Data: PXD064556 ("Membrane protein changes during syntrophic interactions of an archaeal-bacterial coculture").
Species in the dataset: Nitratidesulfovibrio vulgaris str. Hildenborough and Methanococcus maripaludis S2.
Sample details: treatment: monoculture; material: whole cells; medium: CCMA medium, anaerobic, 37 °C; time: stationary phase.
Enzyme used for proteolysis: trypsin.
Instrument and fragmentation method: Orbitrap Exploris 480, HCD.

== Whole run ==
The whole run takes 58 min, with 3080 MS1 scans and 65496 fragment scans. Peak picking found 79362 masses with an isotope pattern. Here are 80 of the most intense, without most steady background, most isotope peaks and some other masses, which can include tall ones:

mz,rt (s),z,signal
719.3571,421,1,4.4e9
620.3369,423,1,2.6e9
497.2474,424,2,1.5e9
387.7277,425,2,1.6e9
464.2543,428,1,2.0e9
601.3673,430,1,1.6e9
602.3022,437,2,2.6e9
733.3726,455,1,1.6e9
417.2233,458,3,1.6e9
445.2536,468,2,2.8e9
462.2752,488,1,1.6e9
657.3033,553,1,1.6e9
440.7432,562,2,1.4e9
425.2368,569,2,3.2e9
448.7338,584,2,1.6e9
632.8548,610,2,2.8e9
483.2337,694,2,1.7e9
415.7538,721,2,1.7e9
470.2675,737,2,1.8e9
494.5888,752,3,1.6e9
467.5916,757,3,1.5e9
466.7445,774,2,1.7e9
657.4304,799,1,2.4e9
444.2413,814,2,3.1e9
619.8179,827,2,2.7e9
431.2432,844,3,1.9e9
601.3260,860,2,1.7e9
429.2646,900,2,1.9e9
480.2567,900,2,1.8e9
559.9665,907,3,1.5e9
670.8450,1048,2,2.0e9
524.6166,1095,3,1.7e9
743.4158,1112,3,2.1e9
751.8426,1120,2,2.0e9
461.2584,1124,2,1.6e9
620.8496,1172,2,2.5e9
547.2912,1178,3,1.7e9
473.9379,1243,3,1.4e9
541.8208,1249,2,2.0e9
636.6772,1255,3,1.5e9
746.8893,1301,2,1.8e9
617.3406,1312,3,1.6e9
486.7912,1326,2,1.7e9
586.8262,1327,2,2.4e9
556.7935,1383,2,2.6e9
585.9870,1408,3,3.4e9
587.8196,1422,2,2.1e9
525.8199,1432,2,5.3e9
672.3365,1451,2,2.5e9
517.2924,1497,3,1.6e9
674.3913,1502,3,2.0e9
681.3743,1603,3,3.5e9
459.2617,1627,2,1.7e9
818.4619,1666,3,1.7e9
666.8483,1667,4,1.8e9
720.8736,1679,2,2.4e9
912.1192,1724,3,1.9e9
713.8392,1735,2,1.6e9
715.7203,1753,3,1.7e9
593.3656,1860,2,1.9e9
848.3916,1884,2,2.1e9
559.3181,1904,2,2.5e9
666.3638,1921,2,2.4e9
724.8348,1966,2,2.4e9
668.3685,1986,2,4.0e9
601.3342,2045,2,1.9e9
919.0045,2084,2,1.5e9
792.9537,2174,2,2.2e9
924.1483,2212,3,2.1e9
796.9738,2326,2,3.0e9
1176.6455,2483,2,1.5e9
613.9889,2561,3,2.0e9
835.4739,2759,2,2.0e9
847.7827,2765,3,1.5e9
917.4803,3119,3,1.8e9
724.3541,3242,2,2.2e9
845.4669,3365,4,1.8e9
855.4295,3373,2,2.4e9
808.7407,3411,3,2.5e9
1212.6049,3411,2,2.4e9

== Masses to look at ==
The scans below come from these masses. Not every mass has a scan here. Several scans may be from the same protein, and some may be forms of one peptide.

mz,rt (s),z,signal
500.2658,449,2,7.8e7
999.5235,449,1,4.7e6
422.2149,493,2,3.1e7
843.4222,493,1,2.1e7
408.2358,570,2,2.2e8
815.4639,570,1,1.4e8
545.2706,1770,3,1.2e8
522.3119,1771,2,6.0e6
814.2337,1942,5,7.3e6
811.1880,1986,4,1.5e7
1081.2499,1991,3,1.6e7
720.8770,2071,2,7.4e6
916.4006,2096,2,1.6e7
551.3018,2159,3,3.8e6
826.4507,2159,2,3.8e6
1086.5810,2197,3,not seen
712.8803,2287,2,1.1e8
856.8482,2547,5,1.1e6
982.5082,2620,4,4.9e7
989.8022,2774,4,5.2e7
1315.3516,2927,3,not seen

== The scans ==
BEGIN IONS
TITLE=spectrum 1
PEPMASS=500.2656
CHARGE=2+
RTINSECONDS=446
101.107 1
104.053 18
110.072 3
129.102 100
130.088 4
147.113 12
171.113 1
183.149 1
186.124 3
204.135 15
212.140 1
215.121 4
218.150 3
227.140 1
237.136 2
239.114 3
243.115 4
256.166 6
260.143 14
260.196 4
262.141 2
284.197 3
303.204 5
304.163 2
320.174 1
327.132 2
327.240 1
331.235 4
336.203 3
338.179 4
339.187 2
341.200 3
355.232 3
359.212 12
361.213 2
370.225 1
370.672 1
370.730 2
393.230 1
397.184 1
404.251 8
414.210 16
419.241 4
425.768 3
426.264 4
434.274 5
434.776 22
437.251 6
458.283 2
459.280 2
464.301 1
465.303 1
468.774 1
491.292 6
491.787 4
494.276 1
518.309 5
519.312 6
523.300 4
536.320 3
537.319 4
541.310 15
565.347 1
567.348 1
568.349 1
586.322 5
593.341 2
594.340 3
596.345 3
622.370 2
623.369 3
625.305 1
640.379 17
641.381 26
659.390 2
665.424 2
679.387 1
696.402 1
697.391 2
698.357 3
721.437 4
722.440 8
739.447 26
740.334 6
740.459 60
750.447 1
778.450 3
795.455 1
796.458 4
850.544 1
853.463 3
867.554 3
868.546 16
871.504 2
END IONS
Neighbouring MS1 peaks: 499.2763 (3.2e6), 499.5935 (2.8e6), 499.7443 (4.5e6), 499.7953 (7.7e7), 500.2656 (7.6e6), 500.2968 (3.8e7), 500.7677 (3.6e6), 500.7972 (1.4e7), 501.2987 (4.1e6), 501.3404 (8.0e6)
Peptide: RAADPNDIK
Confidence: good
Peak labels:
| m/z | ion |
|---|---|
| 101.107 | immonium K |
| 129.102 | y1-H2O |
| 130.088 | y1-NH3 |
| 147.113 | y1 |
| 260.196 | y2 |
| 370.672 | b7^2 |
| 397.184 | b4-NH3 |
| 414.210 | b4 |
| 586.322 | y5 |
| 625.305 | b6 |
| 740.334 | b7 |
Probable second peptide in the scan: MKVVHTVGK, 2+, precursor 499.80. Ions: y2 204.135, b2 260.143, y3 303.204, b3 359.212, y4 404.251, b4 458.283, y5 541.310, y6 640.379, y7 739.447, b7 795.455

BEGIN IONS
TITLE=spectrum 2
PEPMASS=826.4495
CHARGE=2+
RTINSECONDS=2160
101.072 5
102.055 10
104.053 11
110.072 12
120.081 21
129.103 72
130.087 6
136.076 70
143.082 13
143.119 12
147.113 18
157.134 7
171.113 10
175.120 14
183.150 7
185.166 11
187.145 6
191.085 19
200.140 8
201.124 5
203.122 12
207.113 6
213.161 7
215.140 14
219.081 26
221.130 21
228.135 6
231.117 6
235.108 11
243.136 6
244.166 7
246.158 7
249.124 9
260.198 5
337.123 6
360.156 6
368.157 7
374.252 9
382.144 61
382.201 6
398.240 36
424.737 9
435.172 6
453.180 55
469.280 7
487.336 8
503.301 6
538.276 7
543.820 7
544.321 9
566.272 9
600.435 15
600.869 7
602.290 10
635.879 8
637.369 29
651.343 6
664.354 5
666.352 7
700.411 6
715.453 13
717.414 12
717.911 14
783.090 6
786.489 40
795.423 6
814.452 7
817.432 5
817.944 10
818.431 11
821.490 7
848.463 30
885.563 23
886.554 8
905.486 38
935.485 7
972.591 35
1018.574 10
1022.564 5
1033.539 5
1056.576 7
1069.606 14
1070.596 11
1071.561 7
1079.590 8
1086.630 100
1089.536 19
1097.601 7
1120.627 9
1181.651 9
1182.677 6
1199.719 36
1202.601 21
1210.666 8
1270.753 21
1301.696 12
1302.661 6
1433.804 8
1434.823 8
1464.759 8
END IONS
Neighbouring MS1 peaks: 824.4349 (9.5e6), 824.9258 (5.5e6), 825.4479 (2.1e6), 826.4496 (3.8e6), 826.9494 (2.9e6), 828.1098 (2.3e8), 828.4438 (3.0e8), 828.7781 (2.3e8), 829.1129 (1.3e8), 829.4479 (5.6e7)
Peptide: SMYAINSVADILKAR
Confidence: firm
Peak labels:
| m/z | ion |
|---|---|
| 104.053 | immonium M |
| 136.076 | immonium Y |
| 143.119 | internal-VA-CO |
| 171.113 | internal-VA |
| 175.120 | y1 |
| 191.085 | a2 |
| 200.140 | internal-KA |
| 207.113 | internal-YA-CO |
| 219.081 | b2 |
| 228.135 | internal-IN |
| 235.108 | internal-YA |
| 246.158 | y2 |
| 374.252 | y3 |
| 382.144 | b3 |
| 435.172 | b4-H2O |
| 453.180 | b4 |
| 487.336 | y4 |
| 538.276 | a5 |
| 543.820 | y10^2 |
| 544.321 | y10^2 isotope |
| 566.272 | b5 |
| 635.879 | y12^2 |
| 715.453 | y6 |
| 717.414 | y13^2 |
| 717.911 | y13^2 isotope |
| 786.489 | y7 |
| 817.432 | p-H2O^2 |
| 817.944 | p-NH3^2 |
| 885.563 | y8 |
| 972.591 | y9 |
| 1069.606 | y10-NH3 |
| 1086.630 | y10 |
| 1182.677 | y11-NH3 |
| 1199.719 | y11 |
| 1270.753 | y12 |
| 1433.804 | y13 |

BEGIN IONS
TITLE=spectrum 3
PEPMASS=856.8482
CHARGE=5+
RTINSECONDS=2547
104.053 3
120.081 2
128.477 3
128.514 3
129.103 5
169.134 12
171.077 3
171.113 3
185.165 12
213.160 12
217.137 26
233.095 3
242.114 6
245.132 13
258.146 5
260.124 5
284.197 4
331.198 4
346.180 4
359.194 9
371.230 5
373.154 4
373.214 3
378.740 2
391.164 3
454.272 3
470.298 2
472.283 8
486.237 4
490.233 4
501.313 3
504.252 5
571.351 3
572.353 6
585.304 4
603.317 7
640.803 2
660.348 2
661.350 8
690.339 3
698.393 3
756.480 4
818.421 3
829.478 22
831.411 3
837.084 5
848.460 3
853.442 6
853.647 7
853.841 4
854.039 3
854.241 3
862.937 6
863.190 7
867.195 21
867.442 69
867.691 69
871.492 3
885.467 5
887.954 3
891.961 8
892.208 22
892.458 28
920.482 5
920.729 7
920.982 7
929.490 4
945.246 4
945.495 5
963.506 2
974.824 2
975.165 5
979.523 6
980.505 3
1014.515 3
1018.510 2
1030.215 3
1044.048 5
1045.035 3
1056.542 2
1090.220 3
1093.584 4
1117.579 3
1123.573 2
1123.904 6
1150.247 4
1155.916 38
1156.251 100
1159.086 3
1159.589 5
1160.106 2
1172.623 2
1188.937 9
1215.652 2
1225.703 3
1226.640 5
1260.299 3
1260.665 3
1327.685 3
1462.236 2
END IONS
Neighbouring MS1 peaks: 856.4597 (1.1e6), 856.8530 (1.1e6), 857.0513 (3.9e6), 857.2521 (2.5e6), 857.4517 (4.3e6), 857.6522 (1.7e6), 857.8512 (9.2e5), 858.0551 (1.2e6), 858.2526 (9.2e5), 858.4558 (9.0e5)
Peptide: IMTSAVIVPTTLMHMHSIMVETSGTNRDEIIDALAKTPR
Confidence: firm
Peak labels:
| m/z | ion |
|---|---|
| 104.053 | immonium M |
| 217.137 | a2 |
| 242.114 | internal-TSA-H2O |
| 245.132 | b2 |
| 258.146 | internal-SAV |
| 260.124 | internal-TSA |
| 284.197 | internal-AVI |
| 346.180 | b3 |
| 359.194 | internal-TSAV |
| 371.230 | internal-SAVI |
| 373.214 | y3 |
| 378.740 | y7^2 |
| 391.164 | internal-MTSA |
| 486.237 | b5-H2O |
| 501.313 | y4 |
| 504.252 | b5 |
| 572.353 | y5 |
| 585.304 | b6-H2O |
| 603.317 | b6 |
| 698.393 | b7-H2O |
| 756.480 | y7 |
| 848.460 | y15-NH3^2 |
| 853.442 | p-NH3^5 |
| 853.647 | p-NH3^5 isotope |
| 853.841 | p-NH3^5 2nd isotope |
| 854.039 | p-NH3^5 3rd isotope |
| 871.492 | y8 |
| 885.467 | y16^2 |
| 920.482 | y17-NH3^2 |
| 920.982 | y17-NH3^2 isotope |
| 974.824 | y26^3 |
| 975.165 | y26^3 isotope |
| 979.523 | y18^2 |
| 980.505 | b27^3 |
| 1018.510 | y27^3 |
| 1044.048 | y19^2 |
| 1093.584 | y20^2 |
| 1123.573 | y30^3 |
| 1123.904 | y30^3 isotope |
| 1155.916 | y31^3 |
| 1156.251 | y31^3 isotope |
| 1159.086 | y21^2 |
| 1159.589 | y21^2 isotope |
| 1188.937 | y32^3 |
| 1215.652 | y22^2 |
| 1226.640 | y33^3 |
| 1327.685 | y24^2 |

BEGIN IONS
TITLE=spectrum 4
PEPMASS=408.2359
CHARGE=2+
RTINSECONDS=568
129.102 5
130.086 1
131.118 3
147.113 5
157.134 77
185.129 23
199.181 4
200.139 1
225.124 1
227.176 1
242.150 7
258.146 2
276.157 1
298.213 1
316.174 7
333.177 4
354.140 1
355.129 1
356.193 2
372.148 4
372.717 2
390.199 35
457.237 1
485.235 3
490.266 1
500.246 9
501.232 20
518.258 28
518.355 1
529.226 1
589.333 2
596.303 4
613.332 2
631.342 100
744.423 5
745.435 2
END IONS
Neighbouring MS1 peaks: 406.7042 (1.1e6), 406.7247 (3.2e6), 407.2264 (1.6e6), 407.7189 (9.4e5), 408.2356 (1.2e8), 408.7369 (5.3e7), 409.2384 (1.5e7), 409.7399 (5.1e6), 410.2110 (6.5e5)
Peptide: AIIQGGEK
Confidence: firm
Peak labels:
| m/z | ion |
|---|---|
| 129.102 | y1-H2O |
| 130.086 | y1-NH3 |
| 147.113 | y1 |
| 157.134 | a2 |
| 185.129 | b2 |
| 199.181 | internal-II-CO |
| 227.176 | internal-II |
| 242.150 | internal-IQ |
| 258.146 | y2-H2O |
| 276.157 | y2 |
| 298.213 | b3 |
| 316.174 | y6^2 |
| 333.177 | y3 |
| 356.193 | internal-IQGG |
| 372.717 | y7^2 |
| 390.199 | y4 |
| 500.246 | y5-H2O |
| 501.232 | y5-NH3 |
| 518.258 | y5 |
| 613.332 | y6-H2O |
| 631.342 | y6 |
| 744.423 | y7 |

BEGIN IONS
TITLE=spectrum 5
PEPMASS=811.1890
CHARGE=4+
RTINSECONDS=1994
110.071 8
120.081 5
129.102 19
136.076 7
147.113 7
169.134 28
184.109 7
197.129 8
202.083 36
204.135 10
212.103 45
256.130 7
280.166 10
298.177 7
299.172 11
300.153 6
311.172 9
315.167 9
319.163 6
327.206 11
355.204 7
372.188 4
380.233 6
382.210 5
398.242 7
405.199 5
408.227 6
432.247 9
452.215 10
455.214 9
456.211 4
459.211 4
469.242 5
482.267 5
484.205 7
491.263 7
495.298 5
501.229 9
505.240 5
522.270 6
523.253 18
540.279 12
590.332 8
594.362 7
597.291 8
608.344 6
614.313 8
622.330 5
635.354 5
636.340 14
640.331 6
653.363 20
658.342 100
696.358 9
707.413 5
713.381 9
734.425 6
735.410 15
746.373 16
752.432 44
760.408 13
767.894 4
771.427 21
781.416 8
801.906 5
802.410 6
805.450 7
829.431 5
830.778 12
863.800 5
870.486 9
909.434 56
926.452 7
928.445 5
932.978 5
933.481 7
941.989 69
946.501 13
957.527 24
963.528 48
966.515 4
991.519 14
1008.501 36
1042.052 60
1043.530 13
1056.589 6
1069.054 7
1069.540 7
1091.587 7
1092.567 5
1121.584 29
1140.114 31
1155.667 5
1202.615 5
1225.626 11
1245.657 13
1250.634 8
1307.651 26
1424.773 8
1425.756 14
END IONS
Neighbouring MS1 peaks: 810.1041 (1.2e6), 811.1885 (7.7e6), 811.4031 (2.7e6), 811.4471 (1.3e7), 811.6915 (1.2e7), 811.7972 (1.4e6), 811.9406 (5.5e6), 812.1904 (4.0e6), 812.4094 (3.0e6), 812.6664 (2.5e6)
Peptide: TGPVNAIVPNPVTVPSHHGPDVVSVIPELDGK
Confidence: firm
Peak labels:
| m/z | ion |
|---|---|
| 110.071 | immonium H |
| 129.102 | y1-H2O |
| 147.113 | y1 |
| 169.134 | internal-PV-CO |
| 184.109 | internal-PN-CO |
| 197.129 | internal-PV |
| 204.135 | y2 |
| 212.103 | internal-PN |
| 256.130 | b3 |
| 280.166 | internal-PVT-H2O |
| 298.177 | internal-PVT |
| 299.172 | internal-NAI |
| 311.172 | internal-PVN |
| 319.163 | y3 |
| 382.210 | internal-PVNA |
| 398.242 | internal-VNAI |
| 408.227 | internal-VPNP |
| 432.247 | y4 |
| 452.215 | b5-NH3 |
| 455.214 | internal-PELD |
| 459.211 | internal-PSHH |
| 469.242 | b5 |
| 522.270 | b6-H2O |
| 523.253 | b6-NH3 |
| 540.279 | b6 |
| 594.362 | internal-PVNAIV |
| 608.344 | internal-PNPVTV |
| 635.354 | b7-H2O |
| 636.340 | b7-NH3 |
| 640.331 | y6-H2O |
| 653.363 | b7 |
| 658.342 | y6 |
| 696.358 | b21^3 |
| 734.425 | b8-H2O |
| 735.410 | b8-NH3 |
| 752.432 | b8 |
| 760.408 | y22^3 |
| 771.427 | y7 |
| 781.416 | y15^2 |
| 830.778 | y24^3 |
| 863.800 | y25^3 |
| 932.978 | y18-H2O^2 |
| 933.481 | y18-NH3^2 |
| 941.989 | y18^2 |
| 946.501 | b10-NH3 |
| 957.527 | y9 |
| 963.528 | b10 |
| 991.519 | y19^2 |
| 1042.052 | y20^2 |
| 1056.589 | y10 |
| 1091.587 | y21^2 |
| 1140.114 | y22^2 |
| 1155.667 | y11 |
| 1245.657 | y24^2 |
| 1424.773 | y14 |
Probable second peptide in the scan: SNLGELVYNNLEEK, 2+, precursor 811.40. Ions: b2 202.083, b3 315.167, b4 372.188, y3 405.199, b5 501.229, b6 614.313, b7 713.381, y6 746.373, y7 909.434, y8 1008.501, y9 1121.584, y10 1250.634, y11 1307.651

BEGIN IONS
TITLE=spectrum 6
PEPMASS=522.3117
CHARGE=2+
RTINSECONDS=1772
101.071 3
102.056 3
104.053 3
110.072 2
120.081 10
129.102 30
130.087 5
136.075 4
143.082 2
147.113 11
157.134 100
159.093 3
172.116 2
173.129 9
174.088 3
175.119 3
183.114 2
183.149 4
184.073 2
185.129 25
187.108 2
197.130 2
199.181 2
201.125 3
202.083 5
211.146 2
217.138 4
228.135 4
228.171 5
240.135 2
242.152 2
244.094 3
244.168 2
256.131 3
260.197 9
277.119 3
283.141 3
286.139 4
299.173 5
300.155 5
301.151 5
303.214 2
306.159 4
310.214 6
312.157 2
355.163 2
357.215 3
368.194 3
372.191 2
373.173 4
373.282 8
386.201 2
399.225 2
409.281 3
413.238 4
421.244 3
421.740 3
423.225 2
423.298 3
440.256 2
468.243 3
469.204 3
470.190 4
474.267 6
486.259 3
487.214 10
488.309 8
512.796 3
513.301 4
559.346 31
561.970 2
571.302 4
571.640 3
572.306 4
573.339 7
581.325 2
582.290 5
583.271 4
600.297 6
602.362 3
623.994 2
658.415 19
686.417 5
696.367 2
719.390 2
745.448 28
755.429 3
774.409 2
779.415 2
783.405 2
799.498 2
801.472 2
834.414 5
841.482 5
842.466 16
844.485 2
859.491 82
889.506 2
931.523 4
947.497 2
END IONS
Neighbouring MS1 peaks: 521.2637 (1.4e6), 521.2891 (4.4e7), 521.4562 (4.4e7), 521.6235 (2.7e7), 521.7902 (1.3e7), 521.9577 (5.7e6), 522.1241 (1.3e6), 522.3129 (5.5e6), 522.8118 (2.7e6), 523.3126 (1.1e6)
Peptide: AINSVADILK
Confidence: firm
Peak labels:
| m/z | ion |
|---|---|
| 129.102 | y1-H2O |
| 130.087 | y1-NH3 |
| 147.113 | y1 |
| 157.134 | a2 |
| 174.088 | internal-NS-CO |
| 184.073 | internal-NS-H2O |
| 185.129 | b2 |
| 187.108 | internal-SV |
| 202.083 | internal-NS |
| 228.135 | internal-IN |
| 260.197 | y2 |
| 283.141 | internal-NSV-H2O |
| 286.139 | internal-VAD |
| 299.173 | b3 |
| 300.155 | internal-ADI |
| 301.151 | internal-NSV |
| 368.194 | b4-H2O |
| 372.191 | internal-NSVA |
| 373.173 | internal-SVAD |
| 373.282 | y3 |
| 386.201 | b4 |
| 399.225 | internal-VADI |
| 413.238 | internal-ADIL |
| 421.244 | y8-H2O^2 |
| 421.740 | y8-NH3^2 |
| 468.243 | b5-NH3 |
| 488.309 | y4 |
| 513.301 | p-H2O^2 |
| 559.346 | y5 |
| 658.415 | y6 |
| 745.448 | y7 |
| 841.482 | y8-H2O |
| 842.466 | y8-NH3 |
| 859.491 | y8 |

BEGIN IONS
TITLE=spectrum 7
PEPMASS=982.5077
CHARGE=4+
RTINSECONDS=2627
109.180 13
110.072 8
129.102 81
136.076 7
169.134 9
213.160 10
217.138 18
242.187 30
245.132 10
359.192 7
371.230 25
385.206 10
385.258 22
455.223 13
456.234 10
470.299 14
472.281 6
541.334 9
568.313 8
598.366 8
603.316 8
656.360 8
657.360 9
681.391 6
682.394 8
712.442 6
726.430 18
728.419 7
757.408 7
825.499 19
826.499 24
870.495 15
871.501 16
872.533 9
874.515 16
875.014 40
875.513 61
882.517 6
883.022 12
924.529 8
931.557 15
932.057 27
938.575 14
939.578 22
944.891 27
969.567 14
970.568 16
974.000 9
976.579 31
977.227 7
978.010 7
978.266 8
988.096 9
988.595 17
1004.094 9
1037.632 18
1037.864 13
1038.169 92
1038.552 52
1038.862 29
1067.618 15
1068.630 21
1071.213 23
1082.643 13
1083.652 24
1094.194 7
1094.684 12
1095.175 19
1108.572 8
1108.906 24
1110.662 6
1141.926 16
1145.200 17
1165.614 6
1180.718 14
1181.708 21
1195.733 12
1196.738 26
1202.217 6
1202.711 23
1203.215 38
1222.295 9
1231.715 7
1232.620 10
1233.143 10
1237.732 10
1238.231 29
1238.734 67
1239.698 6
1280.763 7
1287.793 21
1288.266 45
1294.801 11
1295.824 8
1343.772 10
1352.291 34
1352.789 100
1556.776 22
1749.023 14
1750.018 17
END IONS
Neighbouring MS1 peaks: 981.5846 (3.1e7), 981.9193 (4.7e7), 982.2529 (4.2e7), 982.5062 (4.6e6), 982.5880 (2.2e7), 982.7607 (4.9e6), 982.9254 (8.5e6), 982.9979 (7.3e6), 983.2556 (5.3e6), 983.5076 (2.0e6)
Peptide: no peptide assigned

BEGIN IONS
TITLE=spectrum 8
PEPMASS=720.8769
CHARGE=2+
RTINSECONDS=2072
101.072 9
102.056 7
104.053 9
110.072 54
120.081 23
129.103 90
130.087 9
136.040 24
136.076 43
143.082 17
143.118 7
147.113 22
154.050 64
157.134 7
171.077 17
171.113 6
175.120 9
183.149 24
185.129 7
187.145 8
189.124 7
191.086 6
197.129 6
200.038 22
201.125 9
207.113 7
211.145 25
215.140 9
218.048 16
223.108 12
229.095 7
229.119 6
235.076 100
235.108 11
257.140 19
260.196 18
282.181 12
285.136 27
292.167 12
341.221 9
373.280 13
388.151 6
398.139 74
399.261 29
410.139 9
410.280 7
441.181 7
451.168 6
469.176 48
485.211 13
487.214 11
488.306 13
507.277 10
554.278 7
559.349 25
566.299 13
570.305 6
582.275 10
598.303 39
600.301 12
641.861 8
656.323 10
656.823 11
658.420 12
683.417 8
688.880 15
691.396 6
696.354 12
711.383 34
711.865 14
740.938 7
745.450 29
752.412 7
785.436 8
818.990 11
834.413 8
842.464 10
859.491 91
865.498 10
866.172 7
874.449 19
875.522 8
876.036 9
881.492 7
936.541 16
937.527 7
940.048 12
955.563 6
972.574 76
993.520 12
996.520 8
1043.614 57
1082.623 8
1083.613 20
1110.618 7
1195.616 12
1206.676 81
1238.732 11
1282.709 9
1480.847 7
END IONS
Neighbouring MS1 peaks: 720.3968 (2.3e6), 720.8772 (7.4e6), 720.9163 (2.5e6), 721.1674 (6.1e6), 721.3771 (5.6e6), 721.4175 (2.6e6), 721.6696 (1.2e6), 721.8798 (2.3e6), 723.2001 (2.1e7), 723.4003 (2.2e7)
Compared with scan 6, the neutral mass is about 397.13 Da heavier. Recurring here: scan 6's y1, y2, y3, y4, y5, y6, y7 and y8.
Peptide: SM(+15.99)YAINSVADILK
Confidence: firm
Peak labels:
| m/z | ion |
|---|---|
| 104.053 | immonium M |
| 129.103 | y1-H2O |
| 130.087 | y1-NH3 |
| 136.076 | immonium Y |
| 143.118 | internal-VA-CO |
| 147.113 | y1 |
| 157.134 | internal-AI-CO |
| 171.077 | b2-CH4SO |
| 171.113 | internal-VA |
| 185.129 | internal-AI |
| 201.125 | internal-DI-CO |
| 207.113 | internal-YA-CO |
| 229.119 | internal-DI |
| 235.076 | b2 |
| 235.108 | internal-YA |
| 260.196 | y2 |
| 373.280 | y3 |
| 398.139 | b3 |
| 441.181 | a4 |
| 451.168 | b4-H2O |
| 469.176 | b4 |
| 488.306 | y4 |
| 559.349 | y5 |
| 658.420 | y6 |
| 688.880 | p-CH4SO^2 |
| 711.865 | p-H2O^2 |
| 745.450 | y7 |
| 842.464 | y8-NH3 |
| 859.491 | y8 |
| 972.574 | y9 |
| 1043.614 | y10 |
| 1206.676 | y11 |

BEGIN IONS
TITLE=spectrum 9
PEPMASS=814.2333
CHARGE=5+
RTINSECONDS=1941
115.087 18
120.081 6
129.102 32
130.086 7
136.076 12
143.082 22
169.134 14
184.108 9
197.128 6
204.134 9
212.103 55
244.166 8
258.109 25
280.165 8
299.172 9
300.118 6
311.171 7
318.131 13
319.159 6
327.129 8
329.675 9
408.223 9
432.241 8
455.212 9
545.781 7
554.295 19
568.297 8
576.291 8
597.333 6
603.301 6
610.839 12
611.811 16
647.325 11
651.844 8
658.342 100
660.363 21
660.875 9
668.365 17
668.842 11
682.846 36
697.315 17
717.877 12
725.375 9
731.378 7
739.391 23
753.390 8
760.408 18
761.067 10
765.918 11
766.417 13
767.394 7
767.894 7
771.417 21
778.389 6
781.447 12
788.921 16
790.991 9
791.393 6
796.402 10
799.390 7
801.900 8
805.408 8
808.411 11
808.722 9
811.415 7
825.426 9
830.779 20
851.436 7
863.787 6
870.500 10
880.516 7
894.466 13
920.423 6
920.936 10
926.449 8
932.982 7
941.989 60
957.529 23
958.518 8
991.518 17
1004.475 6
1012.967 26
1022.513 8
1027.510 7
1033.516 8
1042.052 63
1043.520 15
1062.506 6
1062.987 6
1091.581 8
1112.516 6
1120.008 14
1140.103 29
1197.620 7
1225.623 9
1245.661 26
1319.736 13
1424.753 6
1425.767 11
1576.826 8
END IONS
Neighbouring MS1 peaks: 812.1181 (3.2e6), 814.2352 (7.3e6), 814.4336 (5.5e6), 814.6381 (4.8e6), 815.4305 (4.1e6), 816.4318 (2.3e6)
Peptide: AADPNDIKTGPVNAIVPNPVTVPSHHGPDVVSVIPELDGK selected as M+1
Confidence: good
Peak labels:
| m/z | ion |
|---|---|
| 115.087 | a2 |
| 129.102 | y1-H2O |
| 130.086 | y1-NH3 |
| 143.082 | b2 |
| 169.134 | internal-PV-CO |
| 184.108 | internal-PN-CO |
| 197.128 | internal-PV |
| 204.134 | y2 |
| 212.103 | internal-PN |
| 258.109 | b3 |
| 299.172 | internal-NAI |
| 311.171 | internal-PVN |
| 319.159 | y3 |
| 327.129 | internal-DPN |
| 329.675 | y6^2 |
| 408.223 | internal-VPNP |
| 432.241 | y4 |
| 455.212 | b9-NH3^2 |
| 647.325 | b13^2 |
| 658.342 | y6 |
| 682.846 | b14^2 |
| 697.315 | b7 |
| 739.391 | b15^2 |
| 760.408 | y22^3 |
| 771.417 | y7 |
| 788.921 | b16^2 |
| 825.426 | b8 |
| 830.779 | y24^3 |
| 863.787 | y25^3 |
| 870.500 | y8 |
| 894.466 | b18^2 |
| 926.449 | b9 |
| 932.982 | y18-H2O^2 |
| 941.989 | y18^2 |
| 957.529 | y9 |
| 991.518 | y19^2 |
| 1033.516 | y20-NH3^2 |
| 1042.052 | y20^2 |
| 1062.506 | b11-H2O |
| 1091.581 | y21^2 |
| 1140.103 | y22^2 |
| 1245.661 | y24^2 |
| 1424.753 | y14 |
| 1425.767 | y14 isotope |
| 1576.826 | b16 |

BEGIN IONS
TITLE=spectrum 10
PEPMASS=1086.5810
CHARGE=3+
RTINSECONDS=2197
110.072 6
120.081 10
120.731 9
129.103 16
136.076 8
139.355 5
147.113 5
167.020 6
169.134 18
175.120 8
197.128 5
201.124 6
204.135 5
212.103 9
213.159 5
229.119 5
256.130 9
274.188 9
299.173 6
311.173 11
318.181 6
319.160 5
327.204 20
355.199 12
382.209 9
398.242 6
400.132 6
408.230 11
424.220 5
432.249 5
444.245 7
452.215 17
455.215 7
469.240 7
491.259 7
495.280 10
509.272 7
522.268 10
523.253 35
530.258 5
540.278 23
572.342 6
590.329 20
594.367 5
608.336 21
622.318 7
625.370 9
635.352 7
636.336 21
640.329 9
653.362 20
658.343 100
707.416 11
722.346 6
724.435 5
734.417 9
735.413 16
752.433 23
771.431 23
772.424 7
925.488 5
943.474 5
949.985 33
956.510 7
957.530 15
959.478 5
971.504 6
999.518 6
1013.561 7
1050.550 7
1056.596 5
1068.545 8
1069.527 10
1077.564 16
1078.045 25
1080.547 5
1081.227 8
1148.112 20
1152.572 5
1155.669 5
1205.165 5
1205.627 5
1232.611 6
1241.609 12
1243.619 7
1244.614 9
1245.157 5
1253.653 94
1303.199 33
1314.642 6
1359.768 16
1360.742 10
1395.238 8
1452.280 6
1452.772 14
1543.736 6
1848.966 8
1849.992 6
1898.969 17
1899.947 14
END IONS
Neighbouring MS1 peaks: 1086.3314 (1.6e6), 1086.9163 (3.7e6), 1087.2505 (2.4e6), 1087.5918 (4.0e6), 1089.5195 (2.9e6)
Peptide: TGPVNAIVPNPVTVPSH(+15.99)HGPDVVSVIPELDGK
Confidence: speculative
Lower-ranked matches: TGPVNAIVPNPVTVPSHH(+15.99)GPDVVSVIPELDGK (speculative); TGPVNAIVPNPVTVPSHHGP(+15.99)DVVSVIPELDGK (speculative); TGPVNAIVPNPVTVP(+15.99)SHHGPDVVSVIPELDGK (speculative)
Peak labels under the best match:
| m/z | ion |
|---|---|
| 110.072 | immonium H |
| 129.103 | y1-H2O |
| 147.113 | y1 |
| 169.134 | internal-PV-CO |
| 197.128 | internal-PV |
| 201.124 | internal-VT |
| 204.135 | y2 |
| 212.103 | internal-PN |
| 213.159 | internal-IV |
| 229.119 | internal-LD |
| 256.130 | b3 |
| 299.173 | internal-NAI |
| 311.173 | internal-PVN |
| 319.160 | y3 |
| 327.204 | a4 |
| 355.199 | b4 |
| 382.209 | internal-PVNA |
| 398.242 | internal-VNAI |
| 432.249 | y4 |
| 452.215 | b5-NH3 |
| 455.215 | internal-PELD |
| 469.240 | b5 |
| 509.272 | internal-PNPVT |
| 522.268 | b6-H2O |
| 523.253 | b6-NH3 |
| 540.278 | b6 |
| 594.367 | internal-PVNAIV |
| 625.370 | a7 |
| 635.352 | b7-H2O |
| 636.336 | b7-NH3 |
| 640.329 | y6-H2O |
| 653.362 | b7 |
| 658.343 | y6 |
| 724.435 | a8 |
| 734.417 | b8-H2O |
| 735.413 | b8-NH3 |
| 752.433 | b8 |
| 771.431 | y7 |
| 949.985 | y18^2 |
| 957.530 | y9 |
| 999.518 | y19^2 |
| 1056.596 | y10 |
| 1148.112 | y22^2 |
| 1155.669 | y11 |
| 1245.157 | y24-NH3^2 |
| 1253.653 | y24^2 |
| 1303.199 | y25^2 |
| 1359.768 | b14 |
| 1395.238 | y27^2 |
| 1452.280 | y28^2 |
| 1452.772 | y28^2 isotope |
| 1898.969 | y18 |

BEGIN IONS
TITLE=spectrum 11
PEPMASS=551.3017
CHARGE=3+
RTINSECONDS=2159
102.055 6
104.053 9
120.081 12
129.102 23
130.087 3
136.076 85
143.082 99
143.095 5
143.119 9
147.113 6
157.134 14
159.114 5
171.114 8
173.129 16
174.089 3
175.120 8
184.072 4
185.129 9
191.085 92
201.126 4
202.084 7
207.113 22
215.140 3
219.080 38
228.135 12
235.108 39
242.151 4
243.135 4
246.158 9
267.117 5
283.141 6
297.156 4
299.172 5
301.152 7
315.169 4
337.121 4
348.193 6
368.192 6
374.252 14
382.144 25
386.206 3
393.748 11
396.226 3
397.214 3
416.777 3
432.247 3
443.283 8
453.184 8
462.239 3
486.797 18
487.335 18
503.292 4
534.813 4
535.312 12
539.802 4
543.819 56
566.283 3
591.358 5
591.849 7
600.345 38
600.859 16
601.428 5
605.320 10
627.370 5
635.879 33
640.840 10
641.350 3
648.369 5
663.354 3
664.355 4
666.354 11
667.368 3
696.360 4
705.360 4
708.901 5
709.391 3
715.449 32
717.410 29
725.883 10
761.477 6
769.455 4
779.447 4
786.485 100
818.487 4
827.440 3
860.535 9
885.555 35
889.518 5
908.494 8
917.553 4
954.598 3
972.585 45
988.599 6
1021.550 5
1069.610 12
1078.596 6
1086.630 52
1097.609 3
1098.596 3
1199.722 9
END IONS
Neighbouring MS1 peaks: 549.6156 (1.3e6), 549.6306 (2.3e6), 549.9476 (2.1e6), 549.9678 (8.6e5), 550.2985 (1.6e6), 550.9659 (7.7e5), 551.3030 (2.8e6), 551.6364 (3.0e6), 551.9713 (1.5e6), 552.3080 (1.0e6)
Same neutral mass as scan 2, at another charge and at about the same time. The peaks in common include that scan's y7, y8, y9, y10, y10^2, y11, y12^2 and y13^2.
Peptide: SMYAINSVADILKAR
Confidence: firm
Peak labels:
| m/z | ion |
|---|---|
| 104.053 | immonium M |
| 136.076 | immonium Y |
| 143.119 | internal-VA-CO |
| 157.134 | internal-AI-CO |
| 171.114 | internal-VA |
| 174.089 | internal-NS-CO |
| 175.120 | y1 |
| 184.072 | internal-NS-H2O |
| 185.129 | internal-AI |
| 191.085 | a2 |
| 202.084 | internal-NS |
| 207.113 | internal-YA-CO |
| 219.080 | b2 |
| 228.135 | internal-IN |
| 235.108 | internal-YA |
| 246.158 | y2 |
| 283.141 | internal-NSV-H2O |
| 297.156 | internal-INS-H2O |
| 299.172 | internal-AIN |
| 301.152 | internal-NSV |
| 315.169 | internal-INS |
| 348.193 | internal-YAI |
| 374.252 | y3 |
| 382.144 | b3 |
| 386.206 | internal-AINS |
| 393.748 | y7^2 |
| 443.283 | y8^2 |
| 453.184 | b4 |
| 462.239 | internal-YAIN |
| 486.797 | y9^2 |
| 487.335 | y4 |
| 534.813 | y10-H2O^2 |
| 535.312 | y10-NH3^2 |
| 543.819 | y10^2 |
| 591.358 | y11-H2O^2 |
| 591.849 | y11-NH3^2 |
| 627.370 | y12-NH3^2 |
| 635.879 | y12^2 |
| 708.901 | y13-NH3^2 |
| 715.449 | y6 |
| 717.410 | y13^2 |
| 769.455 | y7-NH3 |
| 786.485 | y7 |
| 885.555 | y8 |
| 972.585 | y9 |
| 1069.610 | y10-NH3 |
| 1086.630 | y10 |
| 1199.722 | y11 |

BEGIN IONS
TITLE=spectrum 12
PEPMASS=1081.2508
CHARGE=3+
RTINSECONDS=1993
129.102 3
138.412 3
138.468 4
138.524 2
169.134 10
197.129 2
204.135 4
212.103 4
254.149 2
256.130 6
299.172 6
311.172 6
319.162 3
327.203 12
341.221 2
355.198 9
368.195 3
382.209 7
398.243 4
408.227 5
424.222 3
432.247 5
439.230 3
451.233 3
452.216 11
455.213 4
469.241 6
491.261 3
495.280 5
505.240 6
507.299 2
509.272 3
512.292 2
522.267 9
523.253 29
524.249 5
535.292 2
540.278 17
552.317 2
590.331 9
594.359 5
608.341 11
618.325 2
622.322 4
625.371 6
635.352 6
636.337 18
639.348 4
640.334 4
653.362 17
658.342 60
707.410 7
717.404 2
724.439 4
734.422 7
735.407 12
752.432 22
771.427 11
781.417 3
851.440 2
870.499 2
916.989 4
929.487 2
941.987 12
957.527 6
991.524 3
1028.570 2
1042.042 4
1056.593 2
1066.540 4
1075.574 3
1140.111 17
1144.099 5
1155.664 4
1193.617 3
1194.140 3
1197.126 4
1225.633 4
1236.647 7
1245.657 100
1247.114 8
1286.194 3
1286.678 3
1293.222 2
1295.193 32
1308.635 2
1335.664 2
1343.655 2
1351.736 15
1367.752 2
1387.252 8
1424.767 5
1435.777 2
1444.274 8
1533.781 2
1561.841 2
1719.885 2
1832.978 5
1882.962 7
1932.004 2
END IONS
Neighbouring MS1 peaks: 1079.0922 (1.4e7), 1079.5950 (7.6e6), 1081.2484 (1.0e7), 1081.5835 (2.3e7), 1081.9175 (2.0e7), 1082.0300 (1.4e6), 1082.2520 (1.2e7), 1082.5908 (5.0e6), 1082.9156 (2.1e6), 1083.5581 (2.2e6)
Same neutral mass as scan 5, in a different charge state and at about the same time. Recurring here: that scan's y11, y14, y15^2, y18^2, y19^2, y20^2, y22^2 and y24^2.
Peptide: TGPVNAIVPNPVTVPSHHGPDVVSVIPELDGK
Confidence: firm
Peak labels:
| m/z | ion |
|---|---|
| 129.102 | y1-H2O |
| 169.134 | internal-PV-CO |
| 197.129 | internal-PV |
| 204.135 | y2 |
| 212.103 | internal-PN |
| 254.149 | internal-GPV |
| 256.130 | b3 |
| 299.172 | internal-NAI |
| 311.172 | internal-PVN |
| 319.162 | y3 |
| 327.203 | a4 |
| 355.198 | b4 |
| 368.195 | internal-GPVN |
| 382.209 | internal-PVNA |
| 398.243 | internal-VNAI |
| 408.227 | internal-VPNP |
| 432.247 | y4 |
| 451.233 | b5-H2O |
| 452.216 | b5-NH3 |
| 455.213 | internal-PELD |
| 469.241 | b5 |
| 509.272 | internal-PNPVT |
| 522.267 | b6-H2O |
| 523.253 | b6-NH3 |
| 540.278 | b6 |
| 594.359 | internal-PVNAIV |
| 608.341 | internal-PNPVTV |
| 625.371 | a7 |
| 635.352 | b7-H2O |
| 636.337 | b7-NH3 |
| 640.334 | y6-H2O |
| 653.362 | b7 |
| 658.342 | y6 |
| 724.439 | a8 |
| 734.422 | b8-H2O |
| 735.407 | b8-NH3 |
| 752.432 | b8 |
| 771.427 | y7 |
| 781.417 | y15^2 |
| 870.499 | y8 |
| 929.487 | b19-NH3^2 |
| 941.987 | y18^2 |
| 957.527 | y9 |
| 991.524 | y19^2 |
| 1042.042 | y20^2 |
| 1056.593 | y10 |
| 1075.574 | p-NH3^3 |
| 1140.111 | y22^2 |
| 1155.664 | y11 |
| 1197.126 | y23^2 |
| 1236.647 | y24-H2O^2 |
| 1245.657 | y24^2 |
| 1286.194 | y25-H2O^2 |
| 1286.678 | y25-NH3^2 |
| 1295.193 | y25^2 |
| 1351.736 | y26^2 |
| 1367.752 | y13 |
| 1387.252 | y27^2 |
| 1424.767 | y14 |
| 1444.274 | y28^2 |
| 1882.962 | y18 |

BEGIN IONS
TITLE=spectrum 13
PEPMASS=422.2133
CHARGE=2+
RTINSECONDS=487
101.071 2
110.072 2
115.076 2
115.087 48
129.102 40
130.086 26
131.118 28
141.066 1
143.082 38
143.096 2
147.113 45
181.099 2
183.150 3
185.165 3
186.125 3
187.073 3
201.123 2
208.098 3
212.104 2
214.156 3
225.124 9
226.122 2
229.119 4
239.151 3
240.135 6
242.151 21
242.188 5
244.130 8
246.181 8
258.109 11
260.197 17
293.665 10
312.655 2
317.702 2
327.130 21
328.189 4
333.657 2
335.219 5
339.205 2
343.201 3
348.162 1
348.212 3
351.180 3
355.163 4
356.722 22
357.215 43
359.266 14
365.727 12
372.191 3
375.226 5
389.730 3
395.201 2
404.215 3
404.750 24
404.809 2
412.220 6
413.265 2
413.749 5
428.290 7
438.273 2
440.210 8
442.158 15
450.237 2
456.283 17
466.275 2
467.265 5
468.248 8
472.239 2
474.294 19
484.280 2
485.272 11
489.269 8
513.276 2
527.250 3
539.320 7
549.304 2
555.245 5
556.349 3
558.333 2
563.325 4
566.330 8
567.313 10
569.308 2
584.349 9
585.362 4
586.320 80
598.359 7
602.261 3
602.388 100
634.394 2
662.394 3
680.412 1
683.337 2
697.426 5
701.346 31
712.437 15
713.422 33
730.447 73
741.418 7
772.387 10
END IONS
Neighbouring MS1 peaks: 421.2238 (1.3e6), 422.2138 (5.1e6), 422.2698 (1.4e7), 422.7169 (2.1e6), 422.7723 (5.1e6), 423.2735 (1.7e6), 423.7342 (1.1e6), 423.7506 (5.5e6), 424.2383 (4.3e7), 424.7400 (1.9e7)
Relative to scan 1, the neutral mass is about 156.10 Da lighter. Recurring here: scan 1's y1, y2 and y5. Moved by the same mass: that scan's b4 to 258.109 (b3 here).
Peptide: AADPNDIK
Confidence: firm
Peak labels:
| m/z | ion |
|---|---|
| 115.087 | a2 |
| 129.102 | y1-H2O |
| 130.086 | y1-NH3 |
| 143.082 | b2 |
| 147.113 | y1 |
| 242.188 | y2-H2O |
| 258.109 | b3 |
| 260.197 | y2 |
| 293.665 | y5^2 |
| 327.130 | internal-DPN |
| 351.180 | y6^2 |
| 355.163 | b4 |
| 357.215 | y3-H2O |
| 375.226 | y3 |
| 442.158 | internal-DPND |
| 472.239 | y4-NH3 |
| 489.269 | y4 |
| 586.320 | y5 |
| 683.337 | y6-H2O |
| 701.346 | y6 |
| 772.387 | y7 |

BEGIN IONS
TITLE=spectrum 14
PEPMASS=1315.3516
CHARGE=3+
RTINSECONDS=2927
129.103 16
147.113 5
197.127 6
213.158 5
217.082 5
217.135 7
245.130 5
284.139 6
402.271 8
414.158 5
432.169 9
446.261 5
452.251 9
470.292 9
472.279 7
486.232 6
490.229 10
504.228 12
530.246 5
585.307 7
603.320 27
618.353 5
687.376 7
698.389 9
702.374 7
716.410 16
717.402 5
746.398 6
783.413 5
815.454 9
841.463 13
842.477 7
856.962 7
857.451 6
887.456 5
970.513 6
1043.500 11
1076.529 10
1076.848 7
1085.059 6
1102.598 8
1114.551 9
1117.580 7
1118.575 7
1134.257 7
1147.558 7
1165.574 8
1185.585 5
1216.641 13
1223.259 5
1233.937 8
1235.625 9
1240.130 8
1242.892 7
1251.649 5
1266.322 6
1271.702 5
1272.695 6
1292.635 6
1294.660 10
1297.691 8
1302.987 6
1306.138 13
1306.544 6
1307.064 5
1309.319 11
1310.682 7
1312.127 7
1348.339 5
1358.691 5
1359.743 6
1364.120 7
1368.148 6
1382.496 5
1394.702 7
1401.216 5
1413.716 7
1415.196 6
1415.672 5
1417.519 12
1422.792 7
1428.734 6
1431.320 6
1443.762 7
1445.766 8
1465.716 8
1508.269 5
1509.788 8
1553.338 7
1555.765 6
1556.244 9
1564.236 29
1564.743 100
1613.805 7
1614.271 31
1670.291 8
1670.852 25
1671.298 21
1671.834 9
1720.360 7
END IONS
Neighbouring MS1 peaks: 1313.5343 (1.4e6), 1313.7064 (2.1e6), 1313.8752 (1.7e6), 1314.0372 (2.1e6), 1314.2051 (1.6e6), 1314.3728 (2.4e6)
Peptide: IMTSAVIVPTTLMHM(+15.99)HSIMVETSGTN(+0.98)RDEIIDALAK selected as M+1
Confidence: good
Peak labels:
| m/z | ion |
|---|---|
| 129.103 | y1-H2O |
| 147.113 | y1 |
| 217.135 | a2 |
| 245.130 | b2 |
| 402.271 | y4 |
| 486.232 | b5-H2O |
| 585.307 | b6-H2O |
| 603.320 | b6 |
| 698.389 | b7-H2O |
| 716.410 | b7 |
| 815.454 | b8 |
| 970.513 | y9-NH3 |
| 1292.635 | b24^2 |
| 1309.319 | p-NH3^3 |
| 1415.196 | y25^2 |
| 1465.716 | y26^2 |
| 1555.765 | y28-H2O^2 |
| 1556.244 | y28-NH3^2 |
| 1564.743 | y28^2 |
| 1614.271 | y29^2 |
| 1670.852 | y30^2 |
| 1720.360 | y31^2 |

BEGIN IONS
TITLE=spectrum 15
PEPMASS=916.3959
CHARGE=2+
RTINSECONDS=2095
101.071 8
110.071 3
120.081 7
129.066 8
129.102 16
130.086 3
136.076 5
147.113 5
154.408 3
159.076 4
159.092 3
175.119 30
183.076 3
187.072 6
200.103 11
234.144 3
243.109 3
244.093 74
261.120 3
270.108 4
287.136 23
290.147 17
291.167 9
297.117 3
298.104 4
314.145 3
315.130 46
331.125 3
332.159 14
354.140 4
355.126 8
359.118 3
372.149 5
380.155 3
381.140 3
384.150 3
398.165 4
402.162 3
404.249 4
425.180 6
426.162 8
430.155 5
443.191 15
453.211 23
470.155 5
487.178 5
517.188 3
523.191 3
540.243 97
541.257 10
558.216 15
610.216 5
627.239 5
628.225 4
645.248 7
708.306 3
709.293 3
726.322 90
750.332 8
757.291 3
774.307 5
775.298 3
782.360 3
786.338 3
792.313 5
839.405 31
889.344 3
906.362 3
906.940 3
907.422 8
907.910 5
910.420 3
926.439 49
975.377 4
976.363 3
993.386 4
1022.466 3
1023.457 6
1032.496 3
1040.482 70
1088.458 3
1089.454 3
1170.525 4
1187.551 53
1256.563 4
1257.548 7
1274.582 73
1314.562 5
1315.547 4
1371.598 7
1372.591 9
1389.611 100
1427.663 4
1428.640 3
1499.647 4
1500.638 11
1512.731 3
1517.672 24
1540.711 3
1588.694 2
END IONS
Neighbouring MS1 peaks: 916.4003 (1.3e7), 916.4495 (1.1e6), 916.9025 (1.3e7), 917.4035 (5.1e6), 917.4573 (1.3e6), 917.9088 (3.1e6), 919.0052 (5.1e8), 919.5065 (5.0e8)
Peptide: AGDAQDSFNSLWSYDR
Confidence: good
Peak labels:
| m/z | ion |
|---|---|
| 101.071 | a2 |
| 120.081 | immonium F |
| 129.066 | b2 |
| 136.076 | immonium Y |
| 159.076 | internal-DA-CO |
| 159.092 | immonium W |
| 175.119 | y1 |
| 187.072 | internal-DA |
| 200.103 | internal-AQ |
| 244.093 | b3 |
| 287.136 | a4 |
| 290.147 | y2 |
| 297.117 | b4-H2O |
| 315.130 | b4 |
| 331.125 | internal-QDS |
| 402.162 | internal-AQDS |
| 425.180 | b5-H2O |
| 426.162 | b5-NH3 |
| 430.155 | internal-DAQD |
| 443.191 | b5 |
| 453.211 | y3 |
| 540.243 | y4 |
| 558.216 | b6 |
| 627.239 | b7-H2O |
| 628.225 | b7-NH3 |
| 645.248 | b7 |
| 708.306 | y5-H2O |
| 709.293 | y5-NH3 |
| 726.322 | y5 |
| 750.332 | y12-H2O^2 |
| 774.307 | b8-H2O |
| 775.298 | b8-NH3 |
| 786.338 | y13-NH3^2 |
| 792.313 | b8 |
| 839.405 | y6 |
| 906.362 | b9 |
| 926.439 | y7 |
| 975.377 | b10-H2O |
| 976.363 | b10-NH3 |
| 993.386 | b10 |
| 1022.466 | y8-H2O |
| 1023.457 | y8-NH3 |
| 1040.482 | y8 |
| 1088.458 | b11-H2O |
| 1089.454 | b11-NH3 |
| 1170.525 | y9-NH3 |
| 1187.551 | y9 |
| 1256.563 | y10-H2O |
| 1257.548 | y10-NH3 |
| 1274.582 | y10 |
| 1371.598 | y11-H2O |
| 1372.591 | y11-NH3 |
| 1389.611 | y11 |
| 1499.647 | y12-H2O |
| 1500.638 | y12-NH3 |
| 1517.672 | y12 |
| 1588.694 | y13 |
Probable second peptide in the scan: YREFWQMGSELIGSK, 2+, precursor 915.95. Ions: y1 147.113, y2 234.144, y3 291.167, y4 404.249, b5 782.360, b6 910.420, b10 1314.562

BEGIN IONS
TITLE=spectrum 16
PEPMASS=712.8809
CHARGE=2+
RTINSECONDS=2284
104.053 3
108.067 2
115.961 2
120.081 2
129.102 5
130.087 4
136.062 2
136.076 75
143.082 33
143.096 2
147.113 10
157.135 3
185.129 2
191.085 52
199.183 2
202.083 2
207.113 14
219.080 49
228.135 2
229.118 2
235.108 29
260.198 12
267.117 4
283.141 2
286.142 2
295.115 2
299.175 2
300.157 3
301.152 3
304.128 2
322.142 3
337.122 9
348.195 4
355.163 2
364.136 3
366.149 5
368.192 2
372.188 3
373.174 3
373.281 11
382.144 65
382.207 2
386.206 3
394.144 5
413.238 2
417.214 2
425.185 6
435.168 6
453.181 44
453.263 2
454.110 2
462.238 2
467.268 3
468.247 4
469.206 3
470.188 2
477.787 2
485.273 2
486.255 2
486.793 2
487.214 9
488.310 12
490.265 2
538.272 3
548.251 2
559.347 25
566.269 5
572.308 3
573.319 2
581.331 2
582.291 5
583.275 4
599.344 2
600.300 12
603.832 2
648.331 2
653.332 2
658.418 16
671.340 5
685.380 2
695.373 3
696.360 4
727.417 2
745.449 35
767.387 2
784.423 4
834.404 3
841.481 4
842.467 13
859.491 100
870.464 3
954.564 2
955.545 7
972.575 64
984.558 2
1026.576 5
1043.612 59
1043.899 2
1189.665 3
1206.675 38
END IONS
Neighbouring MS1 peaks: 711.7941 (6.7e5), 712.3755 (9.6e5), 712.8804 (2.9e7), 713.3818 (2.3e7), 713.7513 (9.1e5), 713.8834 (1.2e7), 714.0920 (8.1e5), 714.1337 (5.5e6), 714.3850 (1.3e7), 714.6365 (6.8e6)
Relative to scan 8, this peptide measures about 15.99 Da lighter. Shared peaks include that scan's y4, y5, y6, y7, y8, y9, y10 and y11. Shifted by that mass: that scan's b2 to 219.080, b3 to 382.144, b4 to 453.181.
Peptide: SMYAINSVADILK
Confidence: firm
Peak labels:
| m/z | ion |
|---|---|
| 104.053 | immonium M |
| 129.102 | y1-H2O |
| 130.087 | y1-NH3 |
| 136.076 | immonium Y |
| 147.113 | y1 |
| 157.135 | internal-AI-CO |
| 185.129 | internal-AI |
| 191.085 | a2 |
| 202.083 | internal-NS |
| 207.113 | internal-YA-CO |
| 219.080 | b2 |
| 228.135 | internal-IN |
| 229.118 | internal-DI |
| 235.108 | internal-YA |
| 260.198 | y2 |
| 267.117 | internal-MY-CO |
| 283.141 | internal-NSV-H2O |
| 286.142 | internal-VAD |
| 295.115 | internal-MY |
| 299.175 | internal-AIN |
| 300.157 | internal-ADI |
| 301.152 | internal-NSV |
| 348.195 | internal-YAI |
| 364.136 | b3-H2O |
| 366.149 | internal-MYA |
| 372.188 | internal-NSVA |
| 373.174 | internal-SVAD |
| 373.281 | y3 |
| 382.144 | b3 |
| 386.206 | internal-AINS |
| 413.238 | internal-ADIL |
| 425.185 | a4 |
| 435.168 | b4-H2O |
| 453.181 | b4 |
| 462.238 | internal-YAIN |
| 477.787 | y9-H2O^2 |
| 486.793 | y9^2 |
| 488.310 | y4 |
| 538.272 | a5 |
| 548.251 | b5-H2O |
| 559.347 | y5 |
| 566.269 | b5 |
| 658.418 | y6 |
| 745.449 | y7 |
| 841.481 | y8-H2O |
| 842.467 | y8-NH3 |
| 859.491 | y8 |
| 954.564 | y9-H2O |
| 955.545 | y9-NH3 |
| 972.575 | y9 |
| 1043.612 | y10 |
| 1206.675 | y11 |

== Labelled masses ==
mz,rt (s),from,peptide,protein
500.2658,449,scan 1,RAADPNDIK,gap
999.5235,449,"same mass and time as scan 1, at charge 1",RAADPNDIK,gap
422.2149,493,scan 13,AADPNDIK,gap
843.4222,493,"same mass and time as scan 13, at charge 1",AADPNDIK,gap
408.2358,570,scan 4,AIIQGGEK,gap
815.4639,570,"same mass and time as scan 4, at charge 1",AIIQGGEK,gap
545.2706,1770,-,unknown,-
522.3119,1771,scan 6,AINSVADILK,gap
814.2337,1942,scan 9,AADPNDIKTGPVNAIVPNPVTVPSHHGPDVVSVIPELDGK selected as M+1,gap
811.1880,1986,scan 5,TGPVNAIVPNPVTVPSHHGPDVVSVIPELDGK,gap
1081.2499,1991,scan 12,TGPVNAIVPNPVTVPSHHGPDVVSVIPELDGK,gap
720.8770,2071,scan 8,SM(+15.99)YAINSVADILK,gap
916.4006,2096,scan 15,AGDAQDSFNSLWSYDR,gap
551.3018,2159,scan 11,SMYAINSVADILKAR,gap
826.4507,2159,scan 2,SMYAINSVADILKAR,gap
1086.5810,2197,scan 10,TGPVNAIVPNPVTVPSH(+15.99)HGPDVVSVIPELDGK (only a guess),"gap, if the peptide is right"
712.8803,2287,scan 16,SMYAINSVADILK,gap
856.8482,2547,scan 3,IMTSAVIVPTTLMHMHSIMVETSGTNRDEIIDALAKTPR,gap
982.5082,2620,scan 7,unknown,-
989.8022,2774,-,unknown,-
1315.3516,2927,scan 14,IMTSAVIVPTTLMHM(+15.99)HSIMVETSGTN(+0.98)RDEIIDALAK selected as M+1,gap

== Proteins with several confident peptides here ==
- Scans 1, 2, 3, 4, 5, 6, 8, 9, 11, 12, 13, 14, 15 and 16: 11 peptides of Glyceraldehyde-3-phosphate dehydrogenase (gap, Q6M0E6). These scans cover residues 106-129, 149-163 and 169-248 of its 340 residues. Scan 10 may belong here too.